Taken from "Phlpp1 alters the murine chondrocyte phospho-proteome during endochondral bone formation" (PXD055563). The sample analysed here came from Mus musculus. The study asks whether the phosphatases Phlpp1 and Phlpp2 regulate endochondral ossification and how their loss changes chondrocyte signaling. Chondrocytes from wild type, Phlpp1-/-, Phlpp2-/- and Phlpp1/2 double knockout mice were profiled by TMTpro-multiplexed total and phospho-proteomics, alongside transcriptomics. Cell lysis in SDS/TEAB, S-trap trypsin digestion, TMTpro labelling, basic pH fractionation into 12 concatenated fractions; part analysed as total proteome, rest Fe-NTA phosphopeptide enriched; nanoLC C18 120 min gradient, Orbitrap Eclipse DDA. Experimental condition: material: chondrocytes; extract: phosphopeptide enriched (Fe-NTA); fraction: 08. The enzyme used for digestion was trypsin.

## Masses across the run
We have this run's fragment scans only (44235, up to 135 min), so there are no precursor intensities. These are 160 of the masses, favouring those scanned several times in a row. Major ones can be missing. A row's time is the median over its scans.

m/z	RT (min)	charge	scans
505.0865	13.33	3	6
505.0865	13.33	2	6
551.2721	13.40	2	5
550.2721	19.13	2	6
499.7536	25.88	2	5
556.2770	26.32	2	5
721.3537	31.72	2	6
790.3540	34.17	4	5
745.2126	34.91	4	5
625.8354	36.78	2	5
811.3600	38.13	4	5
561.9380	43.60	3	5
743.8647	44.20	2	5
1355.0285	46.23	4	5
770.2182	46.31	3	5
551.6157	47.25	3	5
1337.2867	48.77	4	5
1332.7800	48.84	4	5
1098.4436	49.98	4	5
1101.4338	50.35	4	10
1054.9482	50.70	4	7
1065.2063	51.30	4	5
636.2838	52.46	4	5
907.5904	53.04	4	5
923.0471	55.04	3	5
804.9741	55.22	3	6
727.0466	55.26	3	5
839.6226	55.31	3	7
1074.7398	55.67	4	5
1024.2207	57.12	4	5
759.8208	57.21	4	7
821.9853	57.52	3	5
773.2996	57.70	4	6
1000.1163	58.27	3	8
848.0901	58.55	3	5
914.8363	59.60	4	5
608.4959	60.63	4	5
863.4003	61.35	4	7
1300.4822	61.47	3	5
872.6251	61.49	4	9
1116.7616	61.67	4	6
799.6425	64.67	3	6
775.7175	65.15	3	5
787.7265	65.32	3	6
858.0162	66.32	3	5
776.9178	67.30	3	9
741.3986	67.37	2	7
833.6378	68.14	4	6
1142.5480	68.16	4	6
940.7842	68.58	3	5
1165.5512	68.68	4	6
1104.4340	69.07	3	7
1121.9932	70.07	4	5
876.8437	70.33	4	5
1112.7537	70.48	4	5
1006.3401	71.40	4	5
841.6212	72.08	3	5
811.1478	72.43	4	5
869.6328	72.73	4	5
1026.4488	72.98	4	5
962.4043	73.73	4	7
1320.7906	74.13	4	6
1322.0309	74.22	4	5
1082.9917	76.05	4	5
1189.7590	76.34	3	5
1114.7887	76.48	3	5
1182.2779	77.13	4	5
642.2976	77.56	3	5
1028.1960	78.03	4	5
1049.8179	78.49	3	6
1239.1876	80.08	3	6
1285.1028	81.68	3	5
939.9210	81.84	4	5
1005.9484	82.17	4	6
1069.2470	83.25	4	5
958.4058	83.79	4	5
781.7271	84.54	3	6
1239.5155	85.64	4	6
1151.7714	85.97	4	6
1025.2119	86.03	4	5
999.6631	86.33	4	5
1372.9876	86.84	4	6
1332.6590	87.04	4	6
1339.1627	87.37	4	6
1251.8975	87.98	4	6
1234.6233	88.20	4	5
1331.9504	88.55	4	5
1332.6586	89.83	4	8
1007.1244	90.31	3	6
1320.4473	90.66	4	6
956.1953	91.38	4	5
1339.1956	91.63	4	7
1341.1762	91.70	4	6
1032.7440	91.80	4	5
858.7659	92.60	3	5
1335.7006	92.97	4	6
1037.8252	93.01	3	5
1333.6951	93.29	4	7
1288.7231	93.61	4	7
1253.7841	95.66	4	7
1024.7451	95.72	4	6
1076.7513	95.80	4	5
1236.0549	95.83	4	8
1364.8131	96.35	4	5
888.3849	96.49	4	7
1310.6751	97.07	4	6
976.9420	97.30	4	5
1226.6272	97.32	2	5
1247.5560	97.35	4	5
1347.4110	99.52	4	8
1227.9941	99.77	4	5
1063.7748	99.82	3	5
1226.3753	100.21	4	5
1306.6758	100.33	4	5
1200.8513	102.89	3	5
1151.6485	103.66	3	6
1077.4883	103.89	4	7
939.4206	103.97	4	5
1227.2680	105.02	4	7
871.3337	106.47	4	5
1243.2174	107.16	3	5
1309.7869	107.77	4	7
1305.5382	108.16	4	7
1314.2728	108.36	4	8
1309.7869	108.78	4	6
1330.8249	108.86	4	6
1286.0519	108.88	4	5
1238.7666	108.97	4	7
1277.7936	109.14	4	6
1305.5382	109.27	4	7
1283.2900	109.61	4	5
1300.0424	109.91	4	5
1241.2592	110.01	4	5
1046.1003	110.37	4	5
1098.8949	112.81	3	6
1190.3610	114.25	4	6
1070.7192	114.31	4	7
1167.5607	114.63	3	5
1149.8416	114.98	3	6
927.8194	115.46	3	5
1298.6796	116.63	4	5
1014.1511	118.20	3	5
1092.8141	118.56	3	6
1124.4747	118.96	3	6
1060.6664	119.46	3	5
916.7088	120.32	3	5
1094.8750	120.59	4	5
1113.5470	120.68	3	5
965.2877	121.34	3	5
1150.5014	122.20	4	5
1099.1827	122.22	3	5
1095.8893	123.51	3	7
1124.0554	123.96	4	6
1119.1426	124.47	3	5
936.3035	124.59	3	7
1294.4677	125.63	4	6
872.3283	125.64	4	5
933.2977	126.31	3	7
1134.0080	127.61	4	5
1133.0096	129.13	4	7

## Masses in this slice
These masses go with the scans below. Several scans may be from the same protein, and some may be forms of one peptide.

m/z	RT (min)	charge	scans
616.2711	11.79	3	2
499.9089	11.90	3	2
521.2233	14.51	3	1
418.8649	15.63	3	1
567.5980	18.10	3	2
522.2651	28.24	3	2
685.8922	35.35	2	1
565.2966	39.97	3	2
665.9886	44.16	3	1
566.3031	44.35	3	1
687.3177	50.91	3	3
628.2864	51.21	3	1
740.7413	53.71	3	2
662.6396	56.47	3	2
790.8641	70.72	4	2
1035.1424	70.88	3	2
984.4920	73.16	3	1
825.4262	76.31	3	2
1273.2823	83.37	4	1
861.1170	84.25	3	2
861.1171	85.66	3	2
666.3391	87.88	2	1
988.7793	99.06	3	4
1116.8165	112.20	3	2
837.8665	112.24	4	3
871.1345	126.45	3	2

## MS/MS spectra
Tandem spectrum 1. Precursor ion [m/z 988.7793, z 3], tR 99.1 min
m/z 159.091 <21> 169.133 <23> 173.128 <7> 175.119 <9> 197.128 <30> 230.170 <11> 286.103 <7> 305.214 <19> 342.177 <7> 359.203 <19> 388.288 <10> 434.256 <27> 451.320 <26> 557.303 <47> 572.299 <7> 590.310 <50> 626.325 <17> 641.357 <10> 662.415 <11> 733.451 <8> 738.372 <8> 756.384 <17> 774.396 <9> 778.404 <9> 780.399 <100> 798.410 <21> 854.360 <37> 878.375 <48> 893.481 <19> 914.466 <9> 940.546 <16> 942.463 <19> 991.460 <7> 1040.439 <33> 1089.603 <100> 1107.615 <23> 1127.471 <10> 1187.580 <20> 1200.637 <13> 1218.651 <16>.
Call: [TMTpro]-ESS[Phospho]PSWSTDSSLEPVLPGS[Phospho]PTPSR
Confidence: 0.70
Other candidates: [TMTpro]-ES[Phospho]SPSWSTDSSLEPVLPGS[Phospho]PTPSR (0.20)
Same sequence; the site is what is uncertain.
Source protein: LIM domain-containing protein 1 (Limd1, Q9QXD8)
Fragment ions under the best match: 780.40 (y8-H3PO4), 1089.60 (y11-H3PO4), 590.31 (b3-H3PO4), 878.38 (y8), 557.30 (y5), 854.36 (b5-H2O), 1040.44 (b6-H2O), 197.13 (int PV), 434.26 (b1), 169.13 (int PV-CO), 159.09 (imm. W), 1187.58 (y11), 359.20 (y3), 305.21 (tag ion), 893.48 (y9-H3PO4), 626.33 (y6-H3PO4), 1218.65 (y12-H3PO4), 1127.47 (b7-H2O), 774.40 (b5-H3PO4), 175.12 (y1), 991.46 (y9), 342.18 (y3-NH3)

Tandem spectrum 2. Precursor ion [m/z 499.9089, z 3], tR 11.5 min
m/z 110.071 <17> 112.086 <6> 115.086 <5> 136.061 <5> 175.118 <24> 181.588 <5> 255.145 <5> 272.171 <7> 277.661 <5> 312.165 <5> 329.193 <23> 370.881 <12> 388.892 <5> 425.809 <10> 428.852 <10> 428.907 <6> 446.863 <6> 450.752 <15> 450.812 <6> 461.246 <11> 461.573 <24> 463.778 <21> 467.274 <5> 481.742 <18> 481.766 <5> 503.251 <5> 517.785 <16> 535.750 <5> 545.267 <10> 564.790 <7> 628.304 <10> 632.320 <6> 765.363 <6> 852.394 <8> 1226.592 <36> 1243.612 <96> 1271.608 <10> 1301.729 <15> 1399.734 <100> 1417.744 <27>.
Call: [TMTpro]-SRSHT[Phospho]SEGPR
Confidence: 0.95
Source protein: Protein NDRG1 (Ndrg1, Q62433)
Fragment ions: 175.12 (y1), 329.19 (y3), 110.07 (imm. H), 545.27 (y5), 628.30 (y6-H3PO4), 852.39 (y8-H3PO4), 272.17 (y2), 564.79 (b8-H3PO4(2+)), 112.09 (imm. R-NH3), 765.36 (y7-H3PO4), 312.17 (y3-NH3), 255.15 (y2-NH3)

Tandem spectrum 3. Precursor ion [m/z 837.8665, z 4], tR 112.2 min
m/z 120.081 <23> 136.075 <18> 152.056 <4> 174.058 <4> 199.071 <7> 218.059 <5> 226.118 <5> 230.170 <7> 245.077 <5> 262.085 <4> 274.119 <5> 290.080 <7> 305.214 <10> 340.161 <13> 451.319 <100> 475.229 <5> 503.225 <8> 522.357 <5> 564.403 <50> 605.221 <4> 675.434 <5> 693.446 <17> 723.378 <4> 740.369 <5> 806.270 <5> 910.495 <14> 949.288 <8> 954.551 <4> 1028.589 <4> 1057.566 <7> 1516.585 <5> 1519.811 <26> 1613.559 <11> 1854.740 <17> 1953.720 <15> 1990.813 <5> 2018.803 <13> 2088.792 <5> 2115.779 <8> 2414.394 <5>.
Call: [Acetyl]-MEDSMDMNM[Oxidation]S[Phospho]PLRPQNYLFGC[Carbamidomethyl]ELK[TMTpro]
Confidence: 0.30
Other candidates: [Acetyl]-MEDSM[Oxidation]DMNMS[Phospho]PLRPQNYLFGC[Carbamidomethyl]ELK[TMTpro] (0.25); [Acetyl]-MEDSMDM[Oxidation]NMS[Phospho]PLRPQNYLFGC[Carbamidomethyl]ELK[TMTpro] (0.25)
Same sequence; the site is what is uncertain.
Source protein: a variant or close relative of Nucleophosmin (Npm1, Q61937), if the peptide is right
Fragment ions under the best match: 451.32 (y1), 564.40 (y2), 120.08 (imm. F), 136.08 (imm. Y), 693.45 (y3), 910.50 (y5), 340.16 (int PQN), 305.21 (tag ion), 503.23 (int PQNY), 1057.57 (y6), 290.08 (int C[Carbamidomethyl]E), 226.12 (int PQ), 245.08 (int ED), 218.06 (int GC[Carbamidomethyl]), 675.43 (y3-H2O), 262.09 (int NM[Oxidation]), 174.06 (b1)

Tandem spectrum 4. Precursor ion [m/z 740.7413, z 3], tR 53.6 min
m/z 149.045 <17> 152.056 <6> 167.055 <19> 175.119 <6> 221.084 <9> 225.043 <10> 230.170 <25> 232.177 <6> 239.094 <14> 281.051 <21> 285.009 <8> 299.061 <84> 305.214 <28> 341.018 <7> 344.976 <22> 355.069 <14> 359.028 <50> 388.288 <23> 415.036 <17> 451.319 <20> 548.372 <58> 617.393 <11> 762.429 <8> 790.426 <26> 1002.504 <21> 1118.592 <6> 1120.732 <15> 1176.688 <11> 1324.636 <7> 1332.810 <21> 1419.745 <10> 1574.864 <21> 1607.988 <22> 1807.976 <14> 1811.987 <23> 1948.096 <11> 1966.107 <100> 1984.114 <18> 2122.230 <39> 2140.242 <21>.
Call: [Acetyl]-AEDK[TMTpro]PDAK[TMTpro]S[Phospho]PK[TMTpro]
Confidence: 0.99
Source protein: DNA-binding protein Rfx5 (Rfx5, Q9JL61)
Fragment ions: 548.37 (y2), 305.21 (tag ion), 790.43 (b4), 1002.50 (b6), 1332.81 (y7-H3PO4), 1574.86 (b9-H3PO4), 451.32 (y1), 1120.73 (y5-H3PO4), 617.39 (y3-H3PO4), 762.43 (a4)

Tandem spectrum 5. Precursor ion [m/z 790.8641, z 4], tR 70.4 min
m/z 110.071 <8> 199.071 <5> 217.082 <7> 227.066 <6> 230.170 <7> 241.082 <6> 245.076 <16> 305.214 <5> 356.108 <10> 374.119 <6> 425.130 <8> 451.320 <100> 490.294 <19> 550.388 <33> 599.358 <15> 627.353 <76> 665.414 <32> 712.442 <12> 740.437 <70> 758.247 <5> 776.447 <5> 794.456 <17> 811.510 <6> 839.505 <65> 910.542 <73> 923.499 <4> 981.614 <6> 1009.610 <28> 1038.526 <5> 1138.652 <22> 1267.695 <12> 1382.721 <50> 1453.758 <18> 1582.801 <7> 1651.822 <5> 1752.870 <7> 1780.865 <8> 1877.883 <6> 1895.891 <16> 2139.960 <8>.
Call: [TMTpro]-GQHLVAVEEDAES[Phospho]EDEDEEDVK[TMTpro]
Confidence: 0.99
Source protein: Nucleophosmin (Npm1, Q61937)
Fragment ions: 451.32 (y1), 627.35 (b3), 910.54 (b6), 740.44 (b4), 839.51 (b5), 1382.72 (b10), 550.39 (y2), 665.41 (y3), 1009.61 (b7), 1138.65 (b8), 490.29 (b2), 1453.76 (b11), 794.46 (y4), 245.08 (int ED), 1895.89 (b15-H3PO4), 599.36 (a3), 1267.70 (b9), 712.44 (a4), 356.11 (int EED-H2O), 2139.96 (b17-H3PO4), 110.07 (imm. H), 1780.87 (b14-H3PO4), 1582.80 (b12), 217.08 (int ED-CO), 981.61 (a7), 811.51 (a5), 374.12 (int EED), 227.07 (int ED-H2O), 305.21 (tag ion), 1038.53 (y6), 1651.82 (b13-H3PO4), 776.45 (y4-H2O), 923.50 (y5)

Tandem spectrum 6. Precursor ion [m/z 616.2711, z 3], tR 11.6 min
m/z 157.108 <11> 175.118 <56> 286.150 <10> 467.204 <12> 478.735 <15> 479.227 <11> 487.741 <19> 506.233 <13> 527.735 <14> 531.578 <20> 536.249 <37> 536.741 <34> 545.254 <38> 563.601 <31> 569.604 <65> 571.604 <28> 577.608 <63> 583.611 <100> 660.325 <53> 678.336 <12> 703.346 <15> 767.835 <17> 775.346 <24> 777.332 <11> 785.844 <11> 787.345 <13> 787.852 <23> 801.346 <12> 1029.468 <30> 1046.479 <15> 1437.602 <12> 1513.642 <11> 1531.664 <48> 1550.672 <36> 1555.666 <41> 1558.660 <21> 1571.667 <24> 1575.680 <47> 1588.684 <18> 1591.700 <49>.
Call: [TMTpro]-GNS[Phospho]DDRDNERER
Confidence: 0.90
Source protein: Paternally-expressed gene 3 protein (Peg3, Q3URU2)
Fragment ions: 583.61 (precursor-H3PO4(3+)), 175.12 (y1), 660.33 (b4-H3PO4), 545.25 (y8(2+)), 536.25 (y8-H2O(2+)), 536.74 (y8-NH3(2+)), 775.35 (b5-H3PO4), 787.85 (b11-H3PO4(2+)), 487.74 (y7(2+)), 478.74 (y7-H2O(2+)), 1046.48 (b7-H3PO4), 703.35 (y5), 801.35 (y6-NH3), 157.11 (y1-H2O), 479.23 (y7-NH3(2+)), 286.15 (y2-H2O)

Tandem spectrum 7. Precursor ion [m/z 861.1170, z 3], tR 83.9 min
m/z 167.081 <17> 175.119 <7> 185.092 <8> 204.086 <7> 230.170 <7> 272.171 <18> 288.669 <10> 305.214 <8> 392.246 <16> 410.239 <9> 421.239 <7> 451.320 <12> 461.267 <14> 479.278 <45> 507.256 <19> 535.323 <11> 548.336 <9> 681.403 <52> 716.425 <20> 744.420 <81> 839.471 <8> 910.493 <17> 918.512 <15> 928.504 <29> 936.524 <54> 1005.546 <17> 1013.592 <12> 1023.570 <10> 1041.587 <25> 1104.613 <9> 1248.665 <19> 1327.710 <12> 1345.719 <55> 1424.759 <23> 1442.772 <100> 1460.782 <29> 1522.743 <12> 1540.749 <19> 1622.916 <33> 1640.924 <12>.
Call: [TMTpro]-SSPPAPSLPPGSVS[Phospho]PGTPQALPR
Confidence: 0.98
Source protein: SH3 domain-binding protein 1 (Sh3bp1, P55194)
Fragment ions: 1442.77 (y15-H3PO4), 744.42 (b5), 1345.72 (y14-H3PO4), 936.52 (y9), 681.40 (y6), 479.28 (b2), 928.50 (b7), 1041.59 (b8), 716.43 (a5), 1248.67 (y13-H3PO4), 1540.75 (y15), 272.17 (y2), 910.49 (b7-H2O), 1005.55 (y10-H3PO4), 167.08 (int SP-H2O), 392.25 (b1), 918.51 (y9-H2O), 461.27 (b2-H2O), 1013.59 (a8), 1522.74 (y15-H2O), 1023.57 (b8-H2O), 1104.61 (y11-H3PO4), 410.24 (int PQAL), 548.34 (a3), 305.21 (tag ion), 185.09 (int SP), 839.47 (y8), 175.12 (y1)

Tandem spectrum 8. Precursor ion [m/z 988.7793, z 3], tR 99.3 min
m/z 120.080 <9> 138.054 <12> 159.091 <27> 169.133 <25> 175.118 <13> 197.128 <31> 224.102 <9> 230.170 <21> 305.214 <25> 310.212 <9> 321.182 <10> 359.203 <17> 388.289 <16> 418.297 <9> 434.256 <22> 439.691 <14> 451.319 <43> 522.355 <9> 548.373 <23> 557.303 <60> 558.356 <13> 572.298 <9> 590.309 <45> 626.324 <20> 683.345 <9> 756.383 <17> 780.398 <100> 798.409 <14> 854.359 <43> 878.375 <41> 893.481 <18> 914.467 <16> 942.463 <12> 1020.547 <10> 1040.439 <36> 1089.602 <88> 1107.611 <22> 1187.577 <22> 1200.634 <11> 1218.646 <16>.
Call: [TMTpro]-ESS[Phospho]PSWSTDSSLEPVLPGS[Phospho]PTPSR
Confidence: 0.70
Other candidates: [TMTpro]-ES[Phospho]SPSWSTDSSLEPVLPGS[Phospho]PTPSR (0.15)
Same sequence; the site is what is uncertain.
Source protein: LIM domain-containing protein 1 (Limd1, Q9QXD8)
Fragment ions under the best match: 780.40 (y8-H3PO4), 1089.60 (y11-H3PO4), 557.30 (y5), 590.31 (b3-H3PO4), 854.36 (b5-H2O), 878.38 (y8), 1040.44 (b6-H2O), 197.13 (int PV), 159.09 (imm. W), 305.21 (tag ion), 169.13 (int PV-CO), 434.26 (b1), 1187.58 (y11), 626.32 (y6-H3PO4), 893.48 (y9-H3PO4), 359.20 (y3), 1218.65 (y12-H3PO4), 439.69 (y8(2+)), 175.12 (y1), 683.35 (y7-H3PO4), 310.21 (int PVL)

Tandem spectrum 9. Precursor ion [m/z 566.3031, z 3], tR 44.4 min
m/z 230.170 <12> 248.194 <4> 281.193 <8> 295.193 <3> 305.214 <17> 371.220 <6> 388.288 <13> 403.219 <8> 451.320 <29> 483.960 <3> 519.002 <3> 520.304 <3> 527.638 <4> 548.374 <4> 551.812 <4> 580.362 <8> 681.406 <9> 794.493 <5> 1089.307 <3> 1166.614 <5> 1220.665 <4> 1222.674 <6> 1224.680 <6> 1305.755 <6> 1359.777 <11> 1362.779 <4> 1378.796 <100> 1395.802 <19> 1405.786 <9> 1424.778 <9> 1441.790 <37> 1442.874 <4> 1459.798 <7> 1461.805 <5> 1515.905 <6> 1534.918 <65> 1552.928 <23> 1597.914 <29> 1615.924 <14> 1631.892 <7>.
Call: [TMTpro]-RQM[Oxidation]S[Phospho]LTEK[TMTpro]
Confidence: 0.90
Source protein: Disabled homolog 2-interacting protein (Dab2ip, Q3UHC7)
Fragment ions: 451.32 (y1), 305.21 (tag ion), 681.41 (y3), 580.36 (y2), 403.22 (b4-H3PO4(2+)), 794.49 (y4), 295.19 (b2(2+))

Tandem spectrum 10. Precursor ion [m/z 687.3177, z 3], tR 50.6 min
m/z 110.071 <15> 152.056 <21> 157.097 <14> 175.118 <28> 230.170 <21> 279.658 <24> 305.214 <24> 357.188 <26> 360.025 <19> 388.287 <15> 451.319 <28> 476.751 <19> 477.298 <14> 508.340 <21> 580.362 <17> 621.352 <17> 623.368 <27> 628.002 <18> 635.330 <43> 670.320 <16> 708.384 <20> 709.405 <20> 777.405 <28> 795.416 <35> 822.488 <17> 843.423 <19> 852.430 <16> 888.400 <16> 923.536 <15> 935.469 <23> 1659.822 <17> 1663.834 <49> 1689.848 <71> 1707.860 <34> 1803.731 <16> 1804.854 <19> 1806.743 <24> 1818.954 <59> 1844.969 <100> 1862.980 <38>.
Call: [TMTpro]-TASGSSVTS[Phospho]LEGTRS[Phospho]R
Confidence: 0.25
Other candidates: [TMTpro]-TASGSSVT[Phospho]SLEGTRS[Phospho]R (0.20); [TMTpro]-TASGSSVTS[Phospho]LEGT[Phospho]RSR (0.15); [TMTpro]-TASGSSVT[Phospho]SLEGT[Phospho]RSR (0.15)
Same sequence; the site is what is uncertain.
Source protein: Protein NDRG1 (Ndrg1, Q62433), if the peptide is right
Fragment ions under the best match: 795.42 (b6), 777.41 (b6-H2O), 175.12 (y1), 279.66 (y5-H3PO4(2+)), 305.21 (tag ion), 708.38 (b5), 621.35 (b4), 477.30 (b2)

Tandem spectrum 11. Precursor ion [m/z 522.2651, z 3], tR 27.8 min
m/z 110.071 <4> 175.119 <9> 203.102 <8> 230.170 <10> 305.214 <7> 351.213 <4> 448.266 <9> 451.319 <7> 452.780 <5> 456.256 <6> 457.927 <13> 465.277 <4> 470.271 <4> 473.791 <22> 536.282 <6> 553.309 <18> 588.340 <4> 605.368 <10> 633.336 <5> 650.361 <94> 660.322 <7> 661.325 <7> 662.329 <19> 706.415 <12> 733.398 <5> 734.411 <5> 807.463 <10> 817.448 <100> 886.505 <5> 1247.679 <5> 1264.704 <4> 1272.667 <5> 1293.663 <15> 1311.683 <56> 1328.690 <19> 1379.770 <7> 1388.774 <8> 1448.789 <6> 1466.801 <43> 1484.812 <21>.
Call: [TMTpro]-SGRET[Phospho]PPPRPS
Confidence: 0.99
Source protein: Paternally-expressed gene 3 protein (Peg3, Q3URU2)
Fragment ions: 817.45 (b5-H3PO4), 650.36 (y6), 553.31 (y5), 706.42 (a4), 605.37 (b3), 448.27 (int PPPR), 203.10 (y2), 305.21 (tag ion), 536.28 (y5-NH3), 456.26 (y4), 734.41 (b4), 733.40 (y7-H3PO4), 633.34 (y6-NH3), 588.34 (b3-NH3), 1264.70 (b9-H3PO4), 351.21 (int PPR)

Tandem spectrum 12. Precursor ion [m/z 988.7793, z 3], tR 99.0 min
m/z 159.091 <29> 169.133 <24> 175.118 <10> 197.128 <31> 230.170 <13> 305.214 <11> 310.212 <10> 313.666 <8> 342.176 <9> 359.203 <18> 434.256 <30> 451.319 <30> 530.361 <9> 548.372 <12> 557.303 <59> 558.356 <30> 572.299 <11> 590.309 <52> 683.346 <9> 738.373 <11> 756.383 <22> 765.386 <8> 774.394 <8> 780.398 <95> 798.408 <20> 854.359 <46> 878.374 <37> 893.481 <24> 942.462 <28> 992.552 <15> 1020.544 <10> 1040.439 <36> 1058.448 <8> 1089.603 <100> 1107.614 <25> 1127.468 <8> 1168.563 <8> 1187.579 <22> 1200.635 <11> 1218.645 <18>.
Call: [TMTpro]-ESS[Phospho]PSWSTDSSLEPVLPGS[Phospho]PTPSR
Confidence: 0.80
Other candidates: [TMTpro]-ES[Phospho]SPSWSTDSSLEPVLPGS[Phospho]PTPSR (0.20)
Same sequence; the site is what is uncertain.
Source protein: LIM domain-containing protein 1 (Limd1, Q9QXD8)
Fragment ions under the best match: 1089.60 (y11-H3PO4), 780.40 (y8-H3PO4), 557.30 (y5), 590.31 (b3-H3PO4), 854.36 (b5-H2O), 878.37 (y8), 1040.44 (b6-H2O), 197.13 (int PV), 434.26 (b1), 159.09 (imm. W), 169.13 (int PV-CO), 893.48 (y9-H3PO4), 1187.58 (y11), 359.20 (y3), 1218.65 (y12-H3PO4), 992.55 (y10-H3PO4), 305.21 (tag ion), 175.12 (y1), 310.21 (int PVL), 683.35 (y7-H3PO4), 342.18 (y3-NH3), 313.67 (y6-H3PO4(2+)), 774.39 (b5-H3PO4), 1127.47 (b7-H2O), 1058.45 (b6)

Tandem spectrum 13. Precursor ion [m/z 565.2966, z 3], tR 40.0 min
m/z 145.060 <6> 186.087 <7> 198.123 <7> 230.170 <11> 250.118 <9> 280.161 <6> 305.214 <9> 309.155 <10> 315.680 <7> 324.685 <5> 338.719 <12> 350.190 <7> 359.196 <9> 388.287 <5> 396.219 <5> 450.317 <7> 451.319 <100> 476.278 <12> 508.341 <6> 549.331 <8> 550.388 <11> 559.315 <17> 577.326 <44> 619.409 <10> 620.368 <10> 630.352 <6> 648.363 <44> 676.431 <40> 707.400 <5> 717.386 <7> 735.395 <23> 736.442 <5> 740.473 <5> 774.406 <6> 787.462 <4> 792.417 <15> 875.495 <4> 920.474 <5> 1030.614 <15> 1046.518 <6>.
Call: [TMTpro]-GGGTASGQGS[Phospho]VK[TMTpro]
Confidence: 0.99
Source protein: Mediator of RNA polymerase II transcription subunit 13-like (Med13l, Q6JPI3)
Fragment ions: 451.32 (y1), 648.36 (b5), 577.33 (b4), 676.43 (y4-H3PO4), 735.40 (b6), 559.32 (b4-H2O), 792.42 (b7), 338.72 (y4-H3PO4(2+)), 476.28 (b3), 550.39 (y2), 619.41 (y3-H3PO4), 620.37 (a5), 305.21 (tag ion), 359.20 (y3(2+)), 549.33 (a4), 350.19 (y3-H2O(2+)), 186.09 (int GQ), 717.39 (y3), 1046.52 (y7), 774.41 (y4), 145.06 (int SG), 630.35 (b5-H2O), 707.40 (a6), 920.47 (b8)

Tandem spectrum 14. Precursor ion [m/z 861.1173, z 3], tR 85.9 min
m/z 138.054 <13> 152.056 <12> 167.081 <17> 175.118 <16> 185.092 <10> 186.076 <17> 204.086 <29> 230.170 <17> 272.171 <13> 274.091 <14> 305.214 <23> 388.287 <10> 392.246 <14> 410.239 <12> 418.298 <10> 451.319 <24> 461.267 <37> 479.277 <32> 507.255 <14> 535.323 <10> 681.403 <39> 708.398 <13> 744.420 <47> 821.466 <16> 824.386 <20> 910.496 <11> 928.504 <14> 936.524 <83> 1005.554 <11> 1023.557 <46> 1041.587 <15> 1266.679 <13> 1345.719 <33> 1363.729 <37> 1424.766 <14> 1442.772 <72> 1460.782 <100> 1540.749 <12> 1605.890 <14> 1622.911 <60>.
Same precursor as scan 7, but 2 min later. A modification may sit on another residue here, which would move the fragments between the two sites. The peaks in common include scan 7's b5, b7, b8, y1, y2, y6, y9 and y15.
Call: [TMTpro]-SSPPAPSLPPGS[Phospho]VSPGTPQALPR
Confidence: 0.55
Other candidates: [TMTpro]-SSPPAPS[Phospho]LPPGSVSPGTPQALPR (0.30); [TMTpro]-SSPPAPSLPPGSVS[Phospho]PGTPQALPR (0.10)
Same sequence; the site is what is uncertain.
Source protein: SH3 domain-binding protein 1 (Sh3bp1, P55194)
Fragment ions under the best match: 936.52 (y9), 1442.77 (y15-H3PO4), 744.42 (b5), 1023.56 (y10), 681.40 (y6), 461.27 (b2-H2O), 1345.72 (y14-H3PO4), 479.28 (b2), 305.21 (tag ion), 167.08 (int SP-H2O), 821.47 (y8-H2O), 175.12 (y1), 1041.59 (b8), 928.50 (b7), 392.25 (b1), 272.17 (y2), 410.24 (int PQAL), 1540.75 (y15), 1005.55 (y10-H2O), 910.50 (b7-H2O), 185.09 (int SP)

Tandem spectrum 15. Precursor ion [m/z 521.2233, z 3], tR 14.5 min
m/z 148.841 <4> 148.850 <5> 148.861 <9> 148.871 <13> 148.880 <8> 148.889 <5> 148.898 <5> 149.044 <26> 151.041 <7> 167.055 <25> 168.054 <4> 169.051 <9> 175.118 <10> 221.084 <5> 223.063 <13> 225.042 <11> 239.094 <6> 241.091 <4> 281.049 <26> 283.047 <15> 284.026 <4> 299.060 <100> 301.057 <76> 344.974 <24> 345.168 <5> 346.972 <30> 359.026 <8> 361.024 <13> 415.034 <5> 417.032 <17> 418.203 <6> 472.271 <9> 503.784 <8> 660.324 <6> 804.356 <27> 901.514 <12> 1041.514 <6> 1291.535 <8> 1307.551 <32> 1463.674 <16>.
Compared with scan 6, the neutral mass is about 285.14 Da lighter. Shared peaks include scan 6's y1. Shifted by that mass, divided by the ion's charge: that scan's y5 to 418.20 (y3 here), y7(2+) to 345.17 (y5(2+) here).
Call: [TMTpro]-GNS[Phospho]DDRDNER
Confidence: 0.90
Source protein: Paternally-expressed gene 3 protein (Peg3, Q3URU2)
Fragment ions: 804.36 (y6), 175.12 (y1), 660.32 (b4-H3PO4), 418.20 (y3), 345.17 (y5(2+))

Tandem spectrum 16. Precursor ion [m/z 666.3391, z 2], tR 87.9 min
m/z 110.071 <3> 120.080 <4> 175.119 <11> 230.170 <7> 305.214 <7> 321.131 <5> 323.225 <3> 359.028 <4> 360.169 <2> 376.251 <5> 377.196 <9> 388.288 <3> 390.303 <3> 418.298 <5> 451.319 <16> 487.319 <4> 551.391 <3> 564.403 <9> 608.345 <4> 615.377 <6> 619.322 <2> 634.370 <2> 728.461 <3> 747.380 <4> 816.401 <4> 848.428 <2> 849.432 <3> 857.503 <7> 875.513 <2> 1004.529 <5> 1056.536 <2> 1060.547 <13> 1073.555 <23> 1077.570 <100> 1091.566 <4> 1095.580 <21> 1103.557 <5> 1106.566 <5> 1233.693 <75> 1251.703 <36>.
Call: [TMTpro]-IS[Phospho]QLEMAR
Confidence: 0.90
Source protein: Moesin (Msn, P26041)
Fragment ions: 175.12 (y1), 377.20 (y3), 305.21 (tag ion), 857.50 (b5-H3PO4), 615.38 (b3-H3PO4), 418.30 (b1), 816.40 (y7-H3PO4), 487.32 (b2-H3PO4), 747.38 (y6), 728.46 (b4-H3PO4), 390.30 (a1), 619.32 (y5), 360.17 (y3-NH3)

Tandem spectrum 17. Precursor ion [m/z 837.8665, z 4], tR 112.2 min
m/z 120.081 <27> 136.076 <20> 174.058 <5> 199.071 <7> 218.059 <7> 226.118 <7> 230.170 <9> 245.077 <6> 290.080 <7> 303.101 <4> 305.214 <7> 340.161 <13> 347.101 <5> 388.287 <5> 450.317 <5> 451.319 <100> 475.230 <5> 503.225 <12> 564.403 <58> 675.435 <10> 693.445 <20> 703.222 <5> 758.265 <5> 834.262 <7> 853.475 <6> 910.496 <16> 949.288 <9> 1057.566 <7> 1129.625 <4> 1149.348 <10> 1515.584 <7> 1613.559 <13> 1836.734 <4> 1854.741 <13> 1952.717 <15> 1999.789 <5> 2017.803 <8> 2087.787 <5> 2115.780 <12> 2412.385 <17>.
Call: [Acetyl]-MEDSMDMNM[Oxidation]S[Phospho]PLRPQNYLFGC[Carbamidomethyl]ELK[TMTpro]
Confidence: 0.25
Other candidates: [Acetyl]-MEDSM[Oxidation]DMNMS[Phospho]PLRPQNYLFGC[Carbamidomethyl]ELK[TMTpro] (0.25); [Acetyl]-MEDSMDM[Oxidation]NMS[Phospho]PLRPQNYLFGC[Carbamidomethyl]ELK[TMTpro] (0.25); [Acetyl]-MEDS[Phospho]M[Oxidation]DMNMSPLRPQNYLFGC[Carbamidomethyl]ELK[TMTpro] (0.05)
Same sequence; the site is what is uncertain.
Source protein: a variant or close relative of Nucleophosmin (Npm1, Q61937)
Fragment ions under the best match: 451.32 (y1), 564.40 (y2), 120.08 (imm. F), 693.45 (y3), 136.08 (imm. Y), 910.50 (y5), 340.16 (int PQN), 503.23 (int PQNY), 675.44 (y3-H2O), 226.12 (int PQ), 1057.57 (y6), 290.08 (int C[Carbamidomethyl]E), 218.06 (int GC[Carbamidomethyl]), 305.21 (tag ion), 853.48 (y4), 245.08 (int ED), 174.06 (b1), 347.10 (int GC[Carbamidomethyl]E), 303.10 (b2)

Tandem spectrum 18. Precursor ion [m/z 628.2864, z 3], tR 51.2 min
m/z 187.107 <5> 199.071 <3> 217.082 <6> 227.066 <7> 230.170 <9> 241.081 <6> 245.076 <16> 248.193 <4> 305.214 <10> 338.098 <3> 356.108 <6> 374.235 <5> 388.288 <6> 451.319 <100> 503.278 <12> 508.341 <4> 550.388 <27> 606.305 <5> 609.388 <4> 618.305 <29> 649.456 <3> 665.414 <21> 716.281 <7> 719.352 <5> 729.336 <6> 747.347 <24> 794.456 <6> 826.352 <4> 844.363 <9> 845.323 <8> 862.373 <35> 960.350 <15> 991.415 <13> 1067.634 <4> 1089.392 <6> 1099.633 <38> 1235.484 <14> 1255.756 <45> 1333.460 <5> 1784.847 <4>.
Relative to scan 5, the neutral mass is about 1277.59 Da lighter. Recurring here: that scan's y1, y2, y3 and y4.
Call: [TMTpro]-S[Phospho]EDEDEEDVK[TMTpro]
Confidence: 0.99
Source protein: Nucleophosmin (Npm1, Q61937)
Fragment ions: 451.32 (y1), 862.37 (b5-H3PO4), 618.31 (b3-H3PO4), 550.39 (y2), 747.35 (b4-H3PO4), 665.41 (y3), 245.08 (int ED), 960.35 (b5), 1235.48 (b8-H3PO4), 991.42 (b6-H3PO4), 503.28 (b2-H3PO4), 305.21 (tag ion), 845.32 (b4), 716.28 (b3), 227.07 (int ED-H2O), 1089.39 (b6), 794.46 (y4), 217.08 (int ED-CO), 1333.46 (b8)

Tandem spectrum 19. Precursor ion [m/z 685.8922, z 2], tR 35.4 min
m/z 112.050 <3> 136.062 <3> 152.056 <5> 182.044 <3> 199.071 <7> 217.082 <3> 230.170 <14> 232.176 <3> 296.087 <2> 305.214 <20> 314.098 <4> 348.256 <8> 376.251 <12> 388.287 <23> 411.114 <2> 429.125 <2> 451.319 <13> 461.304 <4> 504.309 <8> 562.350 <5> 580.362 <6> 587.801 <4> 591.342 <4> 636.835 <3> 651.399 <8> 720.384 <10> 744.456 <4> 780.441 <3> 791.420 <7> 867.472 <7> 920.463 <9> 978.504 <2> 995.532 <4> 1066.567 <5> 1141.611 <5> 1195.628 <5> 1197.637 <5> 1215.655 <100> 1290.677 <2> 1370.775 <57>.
Call: [TMTpro]-AQSEAEK[TMTpro]
Confidence: 0.99
Source protein: Moesin (Msn, P26041) (or a close relative)
Fragment ions: 1370.78 (precursor), 305.21 (tag ion), 451.32 (y1), 376.25 (b1), 720.38 (b4), 920.46 (b6), 348.26 (a1), 651.40 (y3), 504.31 (b2), 791.42 (b5), 867.47 (y5), 580.36 (y2), 562.35 (y2-H2O), 591.34 (b3), 995.53 (y6), 780.44 (y4), 978.50 (y6-NH3)

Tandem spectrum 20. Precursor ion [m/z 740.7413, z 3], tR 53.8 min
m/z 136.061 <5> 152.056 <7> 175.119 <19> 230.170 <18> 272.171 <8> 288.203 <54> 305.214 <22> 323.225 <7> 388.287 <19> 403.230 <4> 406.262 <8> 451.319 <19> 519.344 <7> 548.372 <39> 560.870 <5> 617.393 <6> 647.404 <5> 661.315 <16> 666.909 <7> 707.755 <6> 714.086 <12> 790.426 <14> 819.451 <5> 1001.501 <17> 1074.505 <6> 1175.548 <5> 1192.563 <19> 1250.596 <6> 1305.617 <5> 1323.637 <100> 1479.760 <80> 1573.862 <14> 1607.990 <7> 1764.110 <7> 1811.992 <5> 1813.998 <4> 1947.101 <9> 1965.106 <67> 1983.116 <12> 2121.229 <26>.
The same precursor as scan 4 and at about the same time. Shared peaks include that scan's b4, y1 and y2.
Call: [Acetyl]-AEDK[TMTpro]PDAK[TMTpro]S[Phospho]PK[TMTpro]
Confidence: 0.90
Source protein: DNA-binding protein Rfx5 (Rfx5, Q9JL61)
Fragment ions: 548.37 (y2), 305.21 (tag ion), 451.32 (y1), 790.43 (b4), 666.91 (y7-H3PO4(2+)), 617.39 (y3-H3PO4), 560.87 (y5-H3PO4(2+))
Likely also present: [TMTpro]-TIQGDEEDLR (2+, m/z 740.38): 175.12 (y1), 288.20 (y2), 403.23 (y3), 519.34 (b2), 647.40 (b3), 661.32 (y5), 819.45 (b5), 1074.51 (y9), 1192.56 (b8)

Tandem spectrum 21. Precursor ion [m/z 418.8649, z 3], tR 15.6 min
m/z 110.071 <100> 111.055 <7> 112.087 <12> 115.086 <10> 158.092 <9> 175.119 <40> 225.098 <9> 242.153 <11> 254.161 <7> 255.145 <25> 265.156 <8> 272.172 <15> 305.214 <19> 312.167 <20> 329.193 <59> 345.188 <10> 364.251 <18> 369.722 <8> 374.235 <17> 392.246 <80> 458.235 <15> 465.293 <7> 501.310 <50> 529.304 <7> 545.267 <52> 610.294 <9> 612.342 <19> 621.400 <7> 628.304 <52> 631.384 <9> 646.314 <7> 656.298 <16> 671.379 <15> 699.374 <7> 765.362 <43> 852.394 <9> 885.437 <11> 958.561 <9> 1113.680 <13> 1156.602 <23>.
Compared with scan 2, the neutral mass is about 243.13 Da lighter. The peaks in common include that scan's y1, y2, y3 and y5.
Call: [TMTpro]-SHT[Phospho]SEGPR
Confidence: 0.98
Source protein: Protein NDRG1 (Ndrg1, Q62433)
Fragment ions: 110.07 (imm. H), 392.25 (b1), 329.19 (y3), 628.30 (y6-H3PO4), 545.27 (y5), 501.31 (a2), 765.36 (y7-H3PO4), 175.12 (y1), 255.15 (y2-NH3), 312.17 (y3-NH3), 612.34 (b3-H3PO4), 305.21 (tag ion), 364.25 (a1), 458.24 (y4), 272.17 (y2), 112.09 (imm. R-NH3), 885.44 (b6-H3PO4), 158.09 (y1-NH3), 265.16 (b2(2+)), 529.30 (b2), 699.37 (b4-H3PO4), 254.16 (y2-H2O)

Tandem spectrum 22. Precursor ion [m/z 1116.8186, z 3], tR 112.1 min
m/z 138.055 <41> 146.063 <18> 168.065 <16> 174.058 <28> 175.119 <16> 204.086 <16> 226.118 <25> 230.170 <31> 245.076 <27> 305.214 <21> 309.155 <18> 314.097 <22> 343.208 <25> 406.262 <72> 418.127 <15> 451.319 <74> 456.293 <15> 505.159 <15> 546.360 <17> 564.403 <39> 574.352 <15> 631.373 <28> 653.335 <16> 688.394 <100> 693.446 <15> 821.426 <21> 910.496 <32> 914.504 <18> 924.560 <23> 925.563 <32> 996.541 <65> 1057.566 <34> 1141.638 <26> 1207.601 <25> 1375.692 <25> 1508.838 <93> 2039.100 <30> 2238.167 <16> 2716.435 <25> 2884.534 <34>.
Call: [Acetyl]-MEDSM[Oxidation]DMNMS[Phospho]PLRPQNYLFGC[Carbamidomethyl]ELK[TMTpro]
Confidence: 0.85
Source protein: a variant or close relative of Nucleophosmin (Npm1, Q61937)
Fragment ions: 451.32 (y1), 564.40 (y2), 1057.57 (y6), 910.50 (y5), 2039.10 (y14), 174.06 (b1), 305.21 (tag ion), 146.06 (a1), 505.16 (b4), 418.13 (b3), 693.45 (y3)

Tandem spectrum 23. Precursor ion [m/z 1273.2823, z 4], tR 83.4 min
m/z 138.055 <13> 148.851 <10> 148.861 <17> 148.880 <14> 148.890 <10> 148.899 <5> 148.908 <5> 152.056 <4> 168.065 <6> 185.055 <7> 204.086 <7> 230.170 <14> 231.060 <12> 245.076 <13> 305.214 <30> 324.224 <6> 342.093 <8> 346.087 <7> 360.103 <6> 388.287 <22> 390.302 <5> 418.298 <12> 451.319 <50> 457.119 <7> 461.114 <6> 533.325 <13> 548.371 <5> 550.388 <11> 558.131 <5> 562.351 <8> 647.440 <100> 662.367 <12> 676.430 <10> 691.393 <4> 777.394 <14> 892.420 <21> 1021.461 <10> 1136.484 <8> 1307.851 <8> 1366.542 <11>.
Call: [TMTpro]-LDEDDEDDDEDDEDDEDDDDDDFDEEETEEK[TMTpro]VPVK[TMTpro]
Confidence: 0.90
Source protein: Nucleophosmin (Npm1, Q61937)
Fragment ions: 647.44 (y3), 451.32 (y1), 305.21 (tag ion), 892.42 (b5), 777.39 (b4), 245.08 (int DE), 533.33 (b2), 662.37 (b3), 418.30 (b1), 231.06 (int DD), 550.39 (y2), 1366.54 (b9), 1021.46 (b6), 1136.48 (b7), 342.09 (int DED-H2O), 562.35 (int EK[TMTpro]), 1307.85 (y6), 346.09 (int DDD), 461.11 (int DDDD), 360.10 (int DED), 324.22 (y3(2+)), 390.30 (a1), 691.39 (int EEK[TMTpro])

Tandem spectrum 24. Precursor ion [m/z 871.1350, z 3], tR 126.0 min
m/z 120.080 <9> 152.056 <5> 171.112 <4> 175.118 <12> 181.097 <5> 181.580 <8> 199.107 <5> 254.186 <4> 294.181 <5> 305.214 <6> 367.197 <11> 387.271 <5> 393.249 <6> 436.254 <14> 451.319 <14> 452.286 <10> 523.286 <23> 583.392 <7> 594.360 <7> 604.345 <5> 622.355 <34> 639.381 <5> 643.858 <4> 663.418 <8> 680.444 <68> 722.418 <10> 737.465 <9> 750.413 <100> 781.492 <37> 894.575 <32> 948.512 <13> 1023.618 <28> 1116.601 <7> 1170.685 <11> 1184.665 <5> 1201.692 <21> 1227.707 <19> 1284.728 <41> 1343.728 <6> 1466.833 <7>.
Call: [TMTpro]-MSVQPTVS[Phospho]LGGFEITPPVVLR
Confidence: 0.98
Source protein: Nucleophosmin (Npm1, Q61937)
Fragment ions: 750.41 (b4), 680.44 (y6), 1284.73 (y12), 781.49 (y7), 622.36 (b3), 894.58 (y8), 1023.62 (y9), 523.29 (b2), 1227.71 (y11), 436.25 (b1), 948.51 (b6), 175.12 (y1), 1170.69 (y10), 722.42 (a4), 120.08 (imm. F), 663.42 (y6-NH3), 583.39 (y5), 1466.83 (y14-H3PO4), 1116.60 (b8-H3PO4), 594.36 (a3), 393.25 (int PPVV), 305.21 (tag ion), 1343.73 (b11-H3PO4), 181.10 (int PT-H2O), 604.35 (b3-H2O), 199.11 (int PT), 294.18 (int PPV), 387.27 (y3), 171.11 (int LG)

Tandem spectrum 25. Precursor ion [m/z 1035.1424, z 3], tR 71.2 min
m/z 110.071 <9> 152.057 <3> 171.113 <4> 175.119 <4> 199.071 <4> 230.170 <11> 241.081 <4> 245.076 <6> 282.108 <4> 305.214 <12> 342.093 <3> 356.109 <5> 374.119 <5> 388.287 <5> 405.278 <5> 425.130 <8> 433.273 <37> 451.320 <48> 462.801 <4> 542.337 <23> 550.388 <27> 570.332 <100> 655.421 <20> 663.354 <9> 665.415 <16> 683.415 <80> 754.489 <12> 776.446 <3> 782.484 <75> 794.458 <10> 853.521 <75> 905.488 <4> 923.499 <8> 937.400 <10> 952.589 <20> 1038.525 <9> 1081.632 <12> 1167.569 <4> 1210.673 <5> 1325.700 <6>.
Compared with scan 5, the neutral mass is about 57.02 Da lighter. Shared peaks include that scan's y1, y2, y3, y4, y5 and y6. Moved by the same mass: that scan's b2 to 433.27 (b1 here), b3 to 570.33 (b2 here), b4 to 683.42 (b3 here), b5 to 782.48 (b4 here), b6 to 853.52 (b5 here).
Call: [TMTpro]-QHLVAVEEDAES[Phospho]EDEDEEDVK[TMTpro]
Confidence: 0.99
Source protein: Nucleophosmin (Npm1, Q61937)
Fragment ions: 570.33 (b2), 683.42 (b3), 853.52 (b5), 782.48 (b4), 451.32 (y1), 433.27 (b1), 550.39 (y2), 542.34 (a2), 655.42 (a3), 952.59 (b6), 665.42 (y3), 1081.63 (b7), 754.49 (a4), 305.21 (tag ion), 794.46 (y4), 110.07 (imm. H), 663.35 (b9(2+)), 1038.53 (y6), 923.50 (y5), 245.08 (int ED), 1325.70 (b9), 1210.67 (b8), 356.11 (int EED-H2O), 405.28 (a1), 374.12 (int EED), 1167.57 (y7), 171.11 (int VA), 905.49 (y5-H2O), 776.45 (y4-H2O)

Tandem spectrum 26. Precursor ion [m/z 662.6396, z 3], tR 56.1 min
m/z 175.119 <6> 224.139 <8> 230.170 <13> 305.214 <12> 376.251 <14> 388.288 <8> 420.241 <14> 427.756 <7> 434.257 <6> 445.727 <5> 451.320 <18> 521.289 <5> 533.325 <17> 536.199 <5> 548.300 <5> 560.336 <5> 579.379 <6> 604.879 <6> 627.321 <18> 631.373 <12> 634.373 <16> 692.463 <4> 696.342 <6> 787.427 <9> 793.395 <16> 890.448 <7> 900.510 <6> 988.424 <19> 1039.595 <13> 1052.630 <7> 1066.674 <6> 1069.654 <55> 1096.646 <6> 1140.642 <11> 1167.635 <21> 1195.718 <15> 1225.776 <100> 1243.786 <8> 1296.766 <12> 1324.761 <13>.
Call: [TMTpro]-APSAS[Phospho]SLPPS[Phospho]PGPNSR
Confidence: 0.55
Other candidates: [TMTpro]-APSASS[Phospho]LPPS[Phospho]PGPNSR (0.45)
Same sequence; the site is what is uncertain.
Source protein: BTB/POZ domain-containing protein 9 (Btbd9, Q8C726)
Fragment ions under the best match: 988.42 (y9), 627.32 (y6), 793.40 (y8-H3PO4), 376.25 (b1), 305.21 (tag ion), 631.37 (b4), 787.43 (b6-H3PO4), 890.45 (y9-H3PO4), 696.34 (y7-H3PO4), 900.51 (b7-H3PO4), 175.12 (y1), 560.34 (b3), 445.73 (y9-H3PO4(2+))

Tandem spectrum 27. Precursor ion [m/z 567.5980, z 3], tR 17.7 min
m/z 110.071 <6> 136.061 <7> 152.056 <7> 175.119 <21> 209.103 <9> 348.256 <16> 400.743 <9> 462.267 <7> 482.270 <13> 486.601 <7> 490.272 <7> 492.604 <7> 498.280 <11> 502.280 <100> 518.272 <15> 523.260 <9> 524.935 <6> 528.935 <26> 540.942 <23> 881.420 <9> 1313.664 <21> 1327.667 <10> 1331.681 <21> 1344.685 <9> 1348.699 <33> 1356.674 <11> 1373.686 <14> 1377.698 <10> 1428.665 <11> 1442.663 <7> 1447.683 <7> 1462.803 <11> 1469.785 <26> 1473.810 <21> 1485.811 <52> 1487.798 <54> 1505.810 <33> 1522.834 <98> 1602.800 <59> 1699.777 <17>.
Call: [TMTpro]-RRNS[Phospho]SSS[Phospho]LSSR
Confidence: 0.45
Other candidates: [TMTpro]-RRNS[Phospho]SS[Phospho]SLSSR (0.20); [TMTpro]-RRNS[Phospho]S[Phospho]SSLSSR (0.15)
Same sequence; the site is what is uncertain.
Source protein: Rho GTPase-activating protein 7 (Dlc1, Q9R0Z9), if the peptide is right
Fragment ions under the best match: 175.12 (y1), 1428.67 (b10-H3PO4), 881.42 (b4-NH3), 400.74 (b4-H3PO4(2+)), 462.27 (y4)

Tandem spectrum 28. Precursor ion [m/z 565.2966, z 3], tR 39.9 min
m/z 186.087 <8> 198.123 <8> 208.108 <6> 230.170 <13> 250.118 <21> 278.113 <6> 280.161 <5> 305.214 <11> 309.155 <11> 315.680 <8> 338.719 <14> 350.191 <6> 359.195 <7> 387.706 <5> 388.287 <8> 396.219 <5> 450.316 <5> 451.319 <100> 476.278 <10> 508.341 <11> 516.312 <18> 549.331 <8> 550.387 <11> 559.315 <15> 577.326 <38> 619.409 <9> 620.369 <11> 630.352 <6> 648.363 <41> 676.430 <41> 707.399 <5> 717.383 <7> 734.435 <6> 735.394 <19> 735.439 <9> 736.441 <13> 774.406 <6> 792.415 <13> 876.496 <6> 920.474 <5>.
The same precursor as scan 13 and at about the same time. Shared peaks include scan 13's b6, b7, b8, y1, y2, y3, y3(2+) and y4.
Call: [TMTpro]-GGGTASGQGS[Phospho]VK[TMTpro]
Confidence: 0.99
Source protein: Mediator of RNA polymerase II transcription subunit 13-like (Med13l, Q6JPI3)
Fragment ions: 451.32 (y1), 676.43 (y4-H3PO4), 648.36 (b5), 577.33 (b4), 735.39 (b6), 559.32 (b4-H2O), 338.72 (y4-H3PO4(2+)), 792.42 (b7), 620.37 (a5), 305.21 (tag ion), 550.39 (y2), 476.28 (b3), 619.41 (y3-H3PO4), 549.33 (a4), 186.09 (int GQ), 359.20 (y3(2+)), 717.38 (y3), 774.41 (y4), 630.35 (b5-H2O), 350.19 (y3-H2O(2+)), 920.47 (b8), 707.40 (a6), 387.71 (y4(2+))

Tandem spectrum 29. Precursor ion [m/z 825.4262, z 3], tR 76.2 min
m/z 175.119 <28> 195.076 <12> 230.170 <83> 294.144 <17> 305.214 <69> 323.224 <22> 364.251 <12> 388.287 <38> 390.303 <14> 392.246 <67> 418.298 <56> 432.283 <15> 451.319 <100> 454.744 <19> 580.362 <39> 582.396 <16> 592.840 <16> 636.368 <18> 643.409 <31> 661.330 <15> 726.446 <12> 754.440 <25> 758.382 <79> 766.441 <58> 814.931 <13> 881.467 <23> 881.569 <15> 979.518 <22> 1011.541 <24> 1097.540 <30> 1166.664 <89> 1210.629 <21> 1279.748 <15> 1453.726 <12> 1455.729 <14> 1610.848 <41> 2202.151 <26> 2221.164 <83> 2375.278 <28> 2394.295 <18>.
Call: [TMTpro]-K[TMTpro]GS[Phospho]STDISEDWEK[TMTpro]
Confidence: 0.50
Other candidates: [TMTpro]-K[TMTpro]GSS[Phospho]TDISEDWEK[TMTpro] (0.35); [TMTpro]-K[TMTpro]GSST[Phospho]DISEDWEK[TMTpro] (0.15)
Same sequence; the site is what is uncertain.
Source protein: BSD domain-containing protein 1 (Bsdc1, Q80Y55)
Fragment ions under the best match: 451.32 (y1), 1166.66 (b6-H3PO4), 305.21 (tag ion), 766.44 (y3), 1610.85 (b10-H3PO4), 580.36 (y2), 1097.54 (y6), 881.47 (y4), 1210.63 (y7), 432.28 (b3-H3PO4(2+)), 1279.75 (b7-H3PO4)

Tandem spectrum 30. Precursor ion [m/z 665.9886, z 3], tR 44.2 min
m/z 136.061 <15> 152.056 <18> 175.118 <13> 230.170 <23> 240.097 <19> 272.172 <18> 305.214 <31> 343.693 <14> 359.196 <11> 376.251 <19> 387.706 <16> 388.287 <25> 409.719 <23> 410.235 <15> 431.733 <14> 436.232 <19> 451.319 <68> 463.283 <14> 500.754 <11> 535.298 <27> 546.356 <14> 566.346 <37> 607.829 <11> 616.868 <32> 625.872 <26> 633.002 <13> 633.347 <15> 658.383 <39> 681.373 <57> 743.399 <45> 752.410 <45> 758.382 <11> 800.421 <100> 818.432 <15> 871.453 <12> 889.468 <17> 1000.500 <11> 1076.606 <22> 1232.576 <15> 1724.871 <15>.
Call: [TMTpro]-ASTS[Phospho]AGGAEQADDK[TMTpro]
Confidence: 0.60
Other candidates: [TMTpro]-AST[Phospho]SAGGAEQADDK[TMTpro] (0.40)
Same sequence; the site is what is uncertain.
Source protein: Paternally-expressed gene 3 protein (Peg3, Q3URU2)
Fragment ions under the best match: 451.32 (y1), 681.37 (y3), 752.41 (y4), 566.35 (y2), 305.21 (tag ion), 376.25 (b1), 889.47 (b8-H3PO4), 818.43 (b7-H3PO4), 633.35 (b4-H3PO4), 463.28 (b2), 431.73 (y5-H2O(2+))

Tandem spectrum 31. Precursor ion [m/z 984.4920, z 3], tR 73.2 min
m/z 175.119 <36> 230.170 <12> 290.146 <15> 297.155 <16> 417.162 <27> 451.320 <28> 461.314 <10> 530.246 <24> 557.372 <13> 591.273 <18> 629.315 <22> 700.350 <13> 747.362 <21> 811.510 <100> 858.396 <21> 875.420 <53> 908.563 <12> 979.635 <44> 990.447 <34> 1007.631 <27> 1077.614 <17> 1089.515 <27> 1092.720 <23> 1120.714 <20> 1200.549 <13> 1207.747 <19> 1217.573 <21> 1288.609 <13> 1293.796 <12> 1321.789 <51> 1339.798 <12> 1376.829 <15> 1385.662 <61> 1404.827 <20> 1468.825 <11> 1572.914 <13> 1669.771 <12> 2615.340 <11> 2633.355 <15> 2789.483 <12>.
Call: [TMTpro]-RLPAS[Phospho]PVISNM[Oxidation]PAQVDQGVATEDR
Confidence: 0.99
Source protein: SH3 domain-binding protein 1 (Sh3bp1, P55194)
Fragment ions: 811.51 (b5-H3PO4), 1385.66 (y13), 875.42 (y8), 1321.79 (b10-H3PO4), 175.12 (y1), 990.45 (y9), 1089.52 (y10), 417.16 (int ATED), 1007.63 (b7-H3PO4), 858.40 (y8-NH3), 1217.57 (y11), 747.36 (y7), 1120.71 (b8-H3PO4), 1207.75 (b9-H3PO4), 591.27 (y5), 297.16 (int PAQ), 290.15 (y2), 1200.55 (y11-NH3), 1288.61 (y12), 557.37 (b2-NH3), 1669.77 (y16-CH4SO), 908.56 (b6-H3PO4), 1468.83 (b11-H3PO4), 461.31 (b1)

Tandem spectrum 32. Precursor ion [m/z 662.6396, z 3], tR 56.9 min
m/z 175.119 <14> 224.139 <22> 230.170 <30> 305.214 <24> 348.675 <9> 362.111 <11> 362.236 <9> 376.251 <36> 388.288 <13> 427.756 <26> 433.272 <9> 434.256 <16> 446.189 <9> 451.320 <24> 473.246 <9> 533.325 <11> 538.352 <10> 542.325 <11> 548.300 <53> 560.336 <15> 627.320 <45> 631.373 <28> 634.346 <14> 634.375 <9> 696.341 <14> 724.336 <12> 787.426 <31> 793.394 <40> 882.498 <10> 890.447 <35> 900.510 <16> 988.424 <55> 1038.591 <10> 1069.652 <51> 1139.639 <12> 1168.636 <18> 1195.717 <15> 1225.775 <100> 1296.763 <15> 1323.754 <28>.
Call: [TMTpro]-APSAS[Phospho]SLPPS[Phospho]PGPNSR
Confidence: 0.55
Other candidates: [TMTpro]-APSASS[Phospho]LPPS[Phospho]PGPNSR (0.45)
Same sequence; the site is what is uncertain.
Source protein: BTB/POZ domain-containing protein 9 (Btbd9, Q8C726)
Fragment ions under the best match: 988.42 (y9), 627.32 (y6), 793.39 (y8-H3PO4), 376.25 (b1), 890.45 (y9-H3PO4), 787.43 (b6-H3PO4), 631.37 (b4), 305.21 (tag ion), 900.51 (b7-H3PO4), 560.34 (b3), 696.34 (y7-H3PO4), 175.12 (y1), 362.11 (int PPS[Phospho]), 542.33 (b3-H2O), 348.68 (y7-H3PO4(2+)), 446.19 (y8(2+)), 473.25 (y4)

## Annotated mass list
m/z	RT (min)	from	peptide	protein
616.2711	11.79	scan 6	[TMTpro]-GNS[Phospho]DDRDNERER	Peg3
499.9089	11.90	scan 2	[TMTpro]-SRSHT[Phospho]SEGPR	Ndrg1
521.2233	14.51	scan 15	[TMTpro]-GNS[Phospho]DDRDNER	Peg3
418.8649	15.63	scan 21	[TMTpro]-SHT[Phospho]SEGPR	Ndrg1
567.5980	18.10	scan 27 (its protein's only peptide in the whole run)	[TMTpro]-RRNS[Phospho]SSS[Phospho]LSSR (only a guess)	Dlc1, if the peptide is right (rests on one peptide)
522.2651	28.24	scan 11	[TMTpro]-SGRET[Phospho]PPPRPS	Peg3
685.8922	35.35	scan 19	[TMTpro]-AQSEAEK[TMTpro]	Msn (or a close relative)
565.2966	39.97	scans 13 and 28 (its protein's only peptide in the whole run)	[TMTpro]-GGGTASGQGS[Phospho]VK[TMTpro]	Med13l (rests on one peptide)
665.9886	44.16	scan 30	[TMTpro]-ASTS[Phospho]AGGAEQADDK[TMTpro] (site uncertain)	Peg3
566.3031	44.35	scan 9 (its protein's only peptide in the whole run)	[TMTpro]-RQM[Oxidation]S[Phospho]LTEK[TMTpro]	Dab2ip (rests on one peptide)
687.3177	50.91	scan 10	[TMTpro]-TASGSSVTS[Phospho]LEGTRS[Phospho]R (only a guess)	Ndrg1, if the peptide is right
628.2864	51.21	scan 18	[TMTpro]-S[Phospho]EDEDEEDVK[TMTpro]	Npm1
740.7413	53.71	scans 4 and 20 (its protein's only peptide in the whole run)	[Acetyl]-AEDK[TMTpro]PDAK[TMTpro]S[Phospho]PK[TMTpro]	Rfx5 (rests on one peptide)
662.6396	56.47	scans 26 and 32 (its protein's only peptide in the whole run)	[TMTpro]-APSAS[Phospho]SLPPS[Phospho]PGPNSR (site uncertain)	Btbd9 (rests on one peptide)
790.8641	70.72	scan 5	[TMTpro]-GQHLVAVEEDAES[Phospho]EDEDEEDVK[TMTpro]	Npm1
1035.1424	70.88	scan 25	[TMTpro]-QHLVAVEEDAES[Phospho]EDEDEEDVK[TMTpro]	Npm1
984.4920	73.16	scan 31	[TMTpro]-RLPAS[Phospho]PVISNM[Oxidation]PAQVDQGVATEDR	Sh3bp1
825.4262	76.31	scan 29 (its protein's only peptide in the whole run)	[TMTpro]-K[TMTpro]GS[Phospho]STDISEDWEK[TMTpro] (site uncertain)	Bsdc1 (rests on one peptide)
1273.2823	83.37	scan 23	[TMTpro]-LDEDDEDDDEDDEDDEDDDDDDFDEEETEEK[TMTpro]VPVK[TMTpro]	Npm1
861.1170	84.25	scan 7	[TMTpro]-SSPPAPSLPPGSVS[Phospho]PGTPQALPR	Sh3bp1
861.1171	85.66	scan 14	[TMTpro]-SSPPAPSLPPGS[Phospho]VSPGTPQALPR (site uncertain)	Sh3bp1
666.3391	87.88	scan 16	[TMTpro]-IS[Phospho]QLEMAR	Msn
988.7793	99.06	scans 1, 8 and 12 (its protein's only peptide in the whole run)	[TMTpro]-ESS[Phospho]PSWSTDSSLEPVLPGS[Phospho]PTPSR (site uncertain)	Limd1 (rests on one peptide)
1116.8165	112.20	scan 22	[Acetyl]-MEDSM[Oxidation]DMNMS[Phospho]PLRPQNYLFGC[Carbamidomethyl]ELK[TMTpro]	a variant or close relative of Npm1
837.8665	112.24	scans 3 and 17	[Acetyl]-MEDSMDMNM[Oxidation]S[Phospho]PLRPQNYLFGC[Carbamidomethyl]ELK[TMTpro] (only a guess)	a variant or close relative of Npm1, if the peptide is right
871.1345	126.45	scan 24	[TMTpro]-MSVQPTVS[Phospho]LGGFEITPPVVLR	Npm1

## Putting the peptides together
- Scans 2 and 21: 2 peptides of Protein NDRG1 (Ndrg1, Q62433). These scans cover residues 342-351 of its 394 residues. Scan 10 may belong here too.
- Scans 5, 17, 18, 22, 23, 24 and 25: 6 peptides of Nucleophosmin (Npm1, Q61937) or of its close relatives. Scan 3 may belong here too.
- Scans 6, 11, 15 and 30: 4 peptides of Paternally-expressed gene 3 protein (Peg3, Q3URU2). These scans cover residues 21-31, 461-472 and 1532-1545 of its 1571 residues.
- Scans 7, 14 and 31: 2 peptides of SH3 domain-binding protein 1 (Sh3bp1, P55194). These scans cover residues 576-598 and 628-651 of its 680 residues.
- Scans 16 and 19: 2 peptides of Moesin (Msn, P26041). These scans cover residues 382-388 and 428-435 of its 577 residues. 1 of the peptides could also come from a close relative.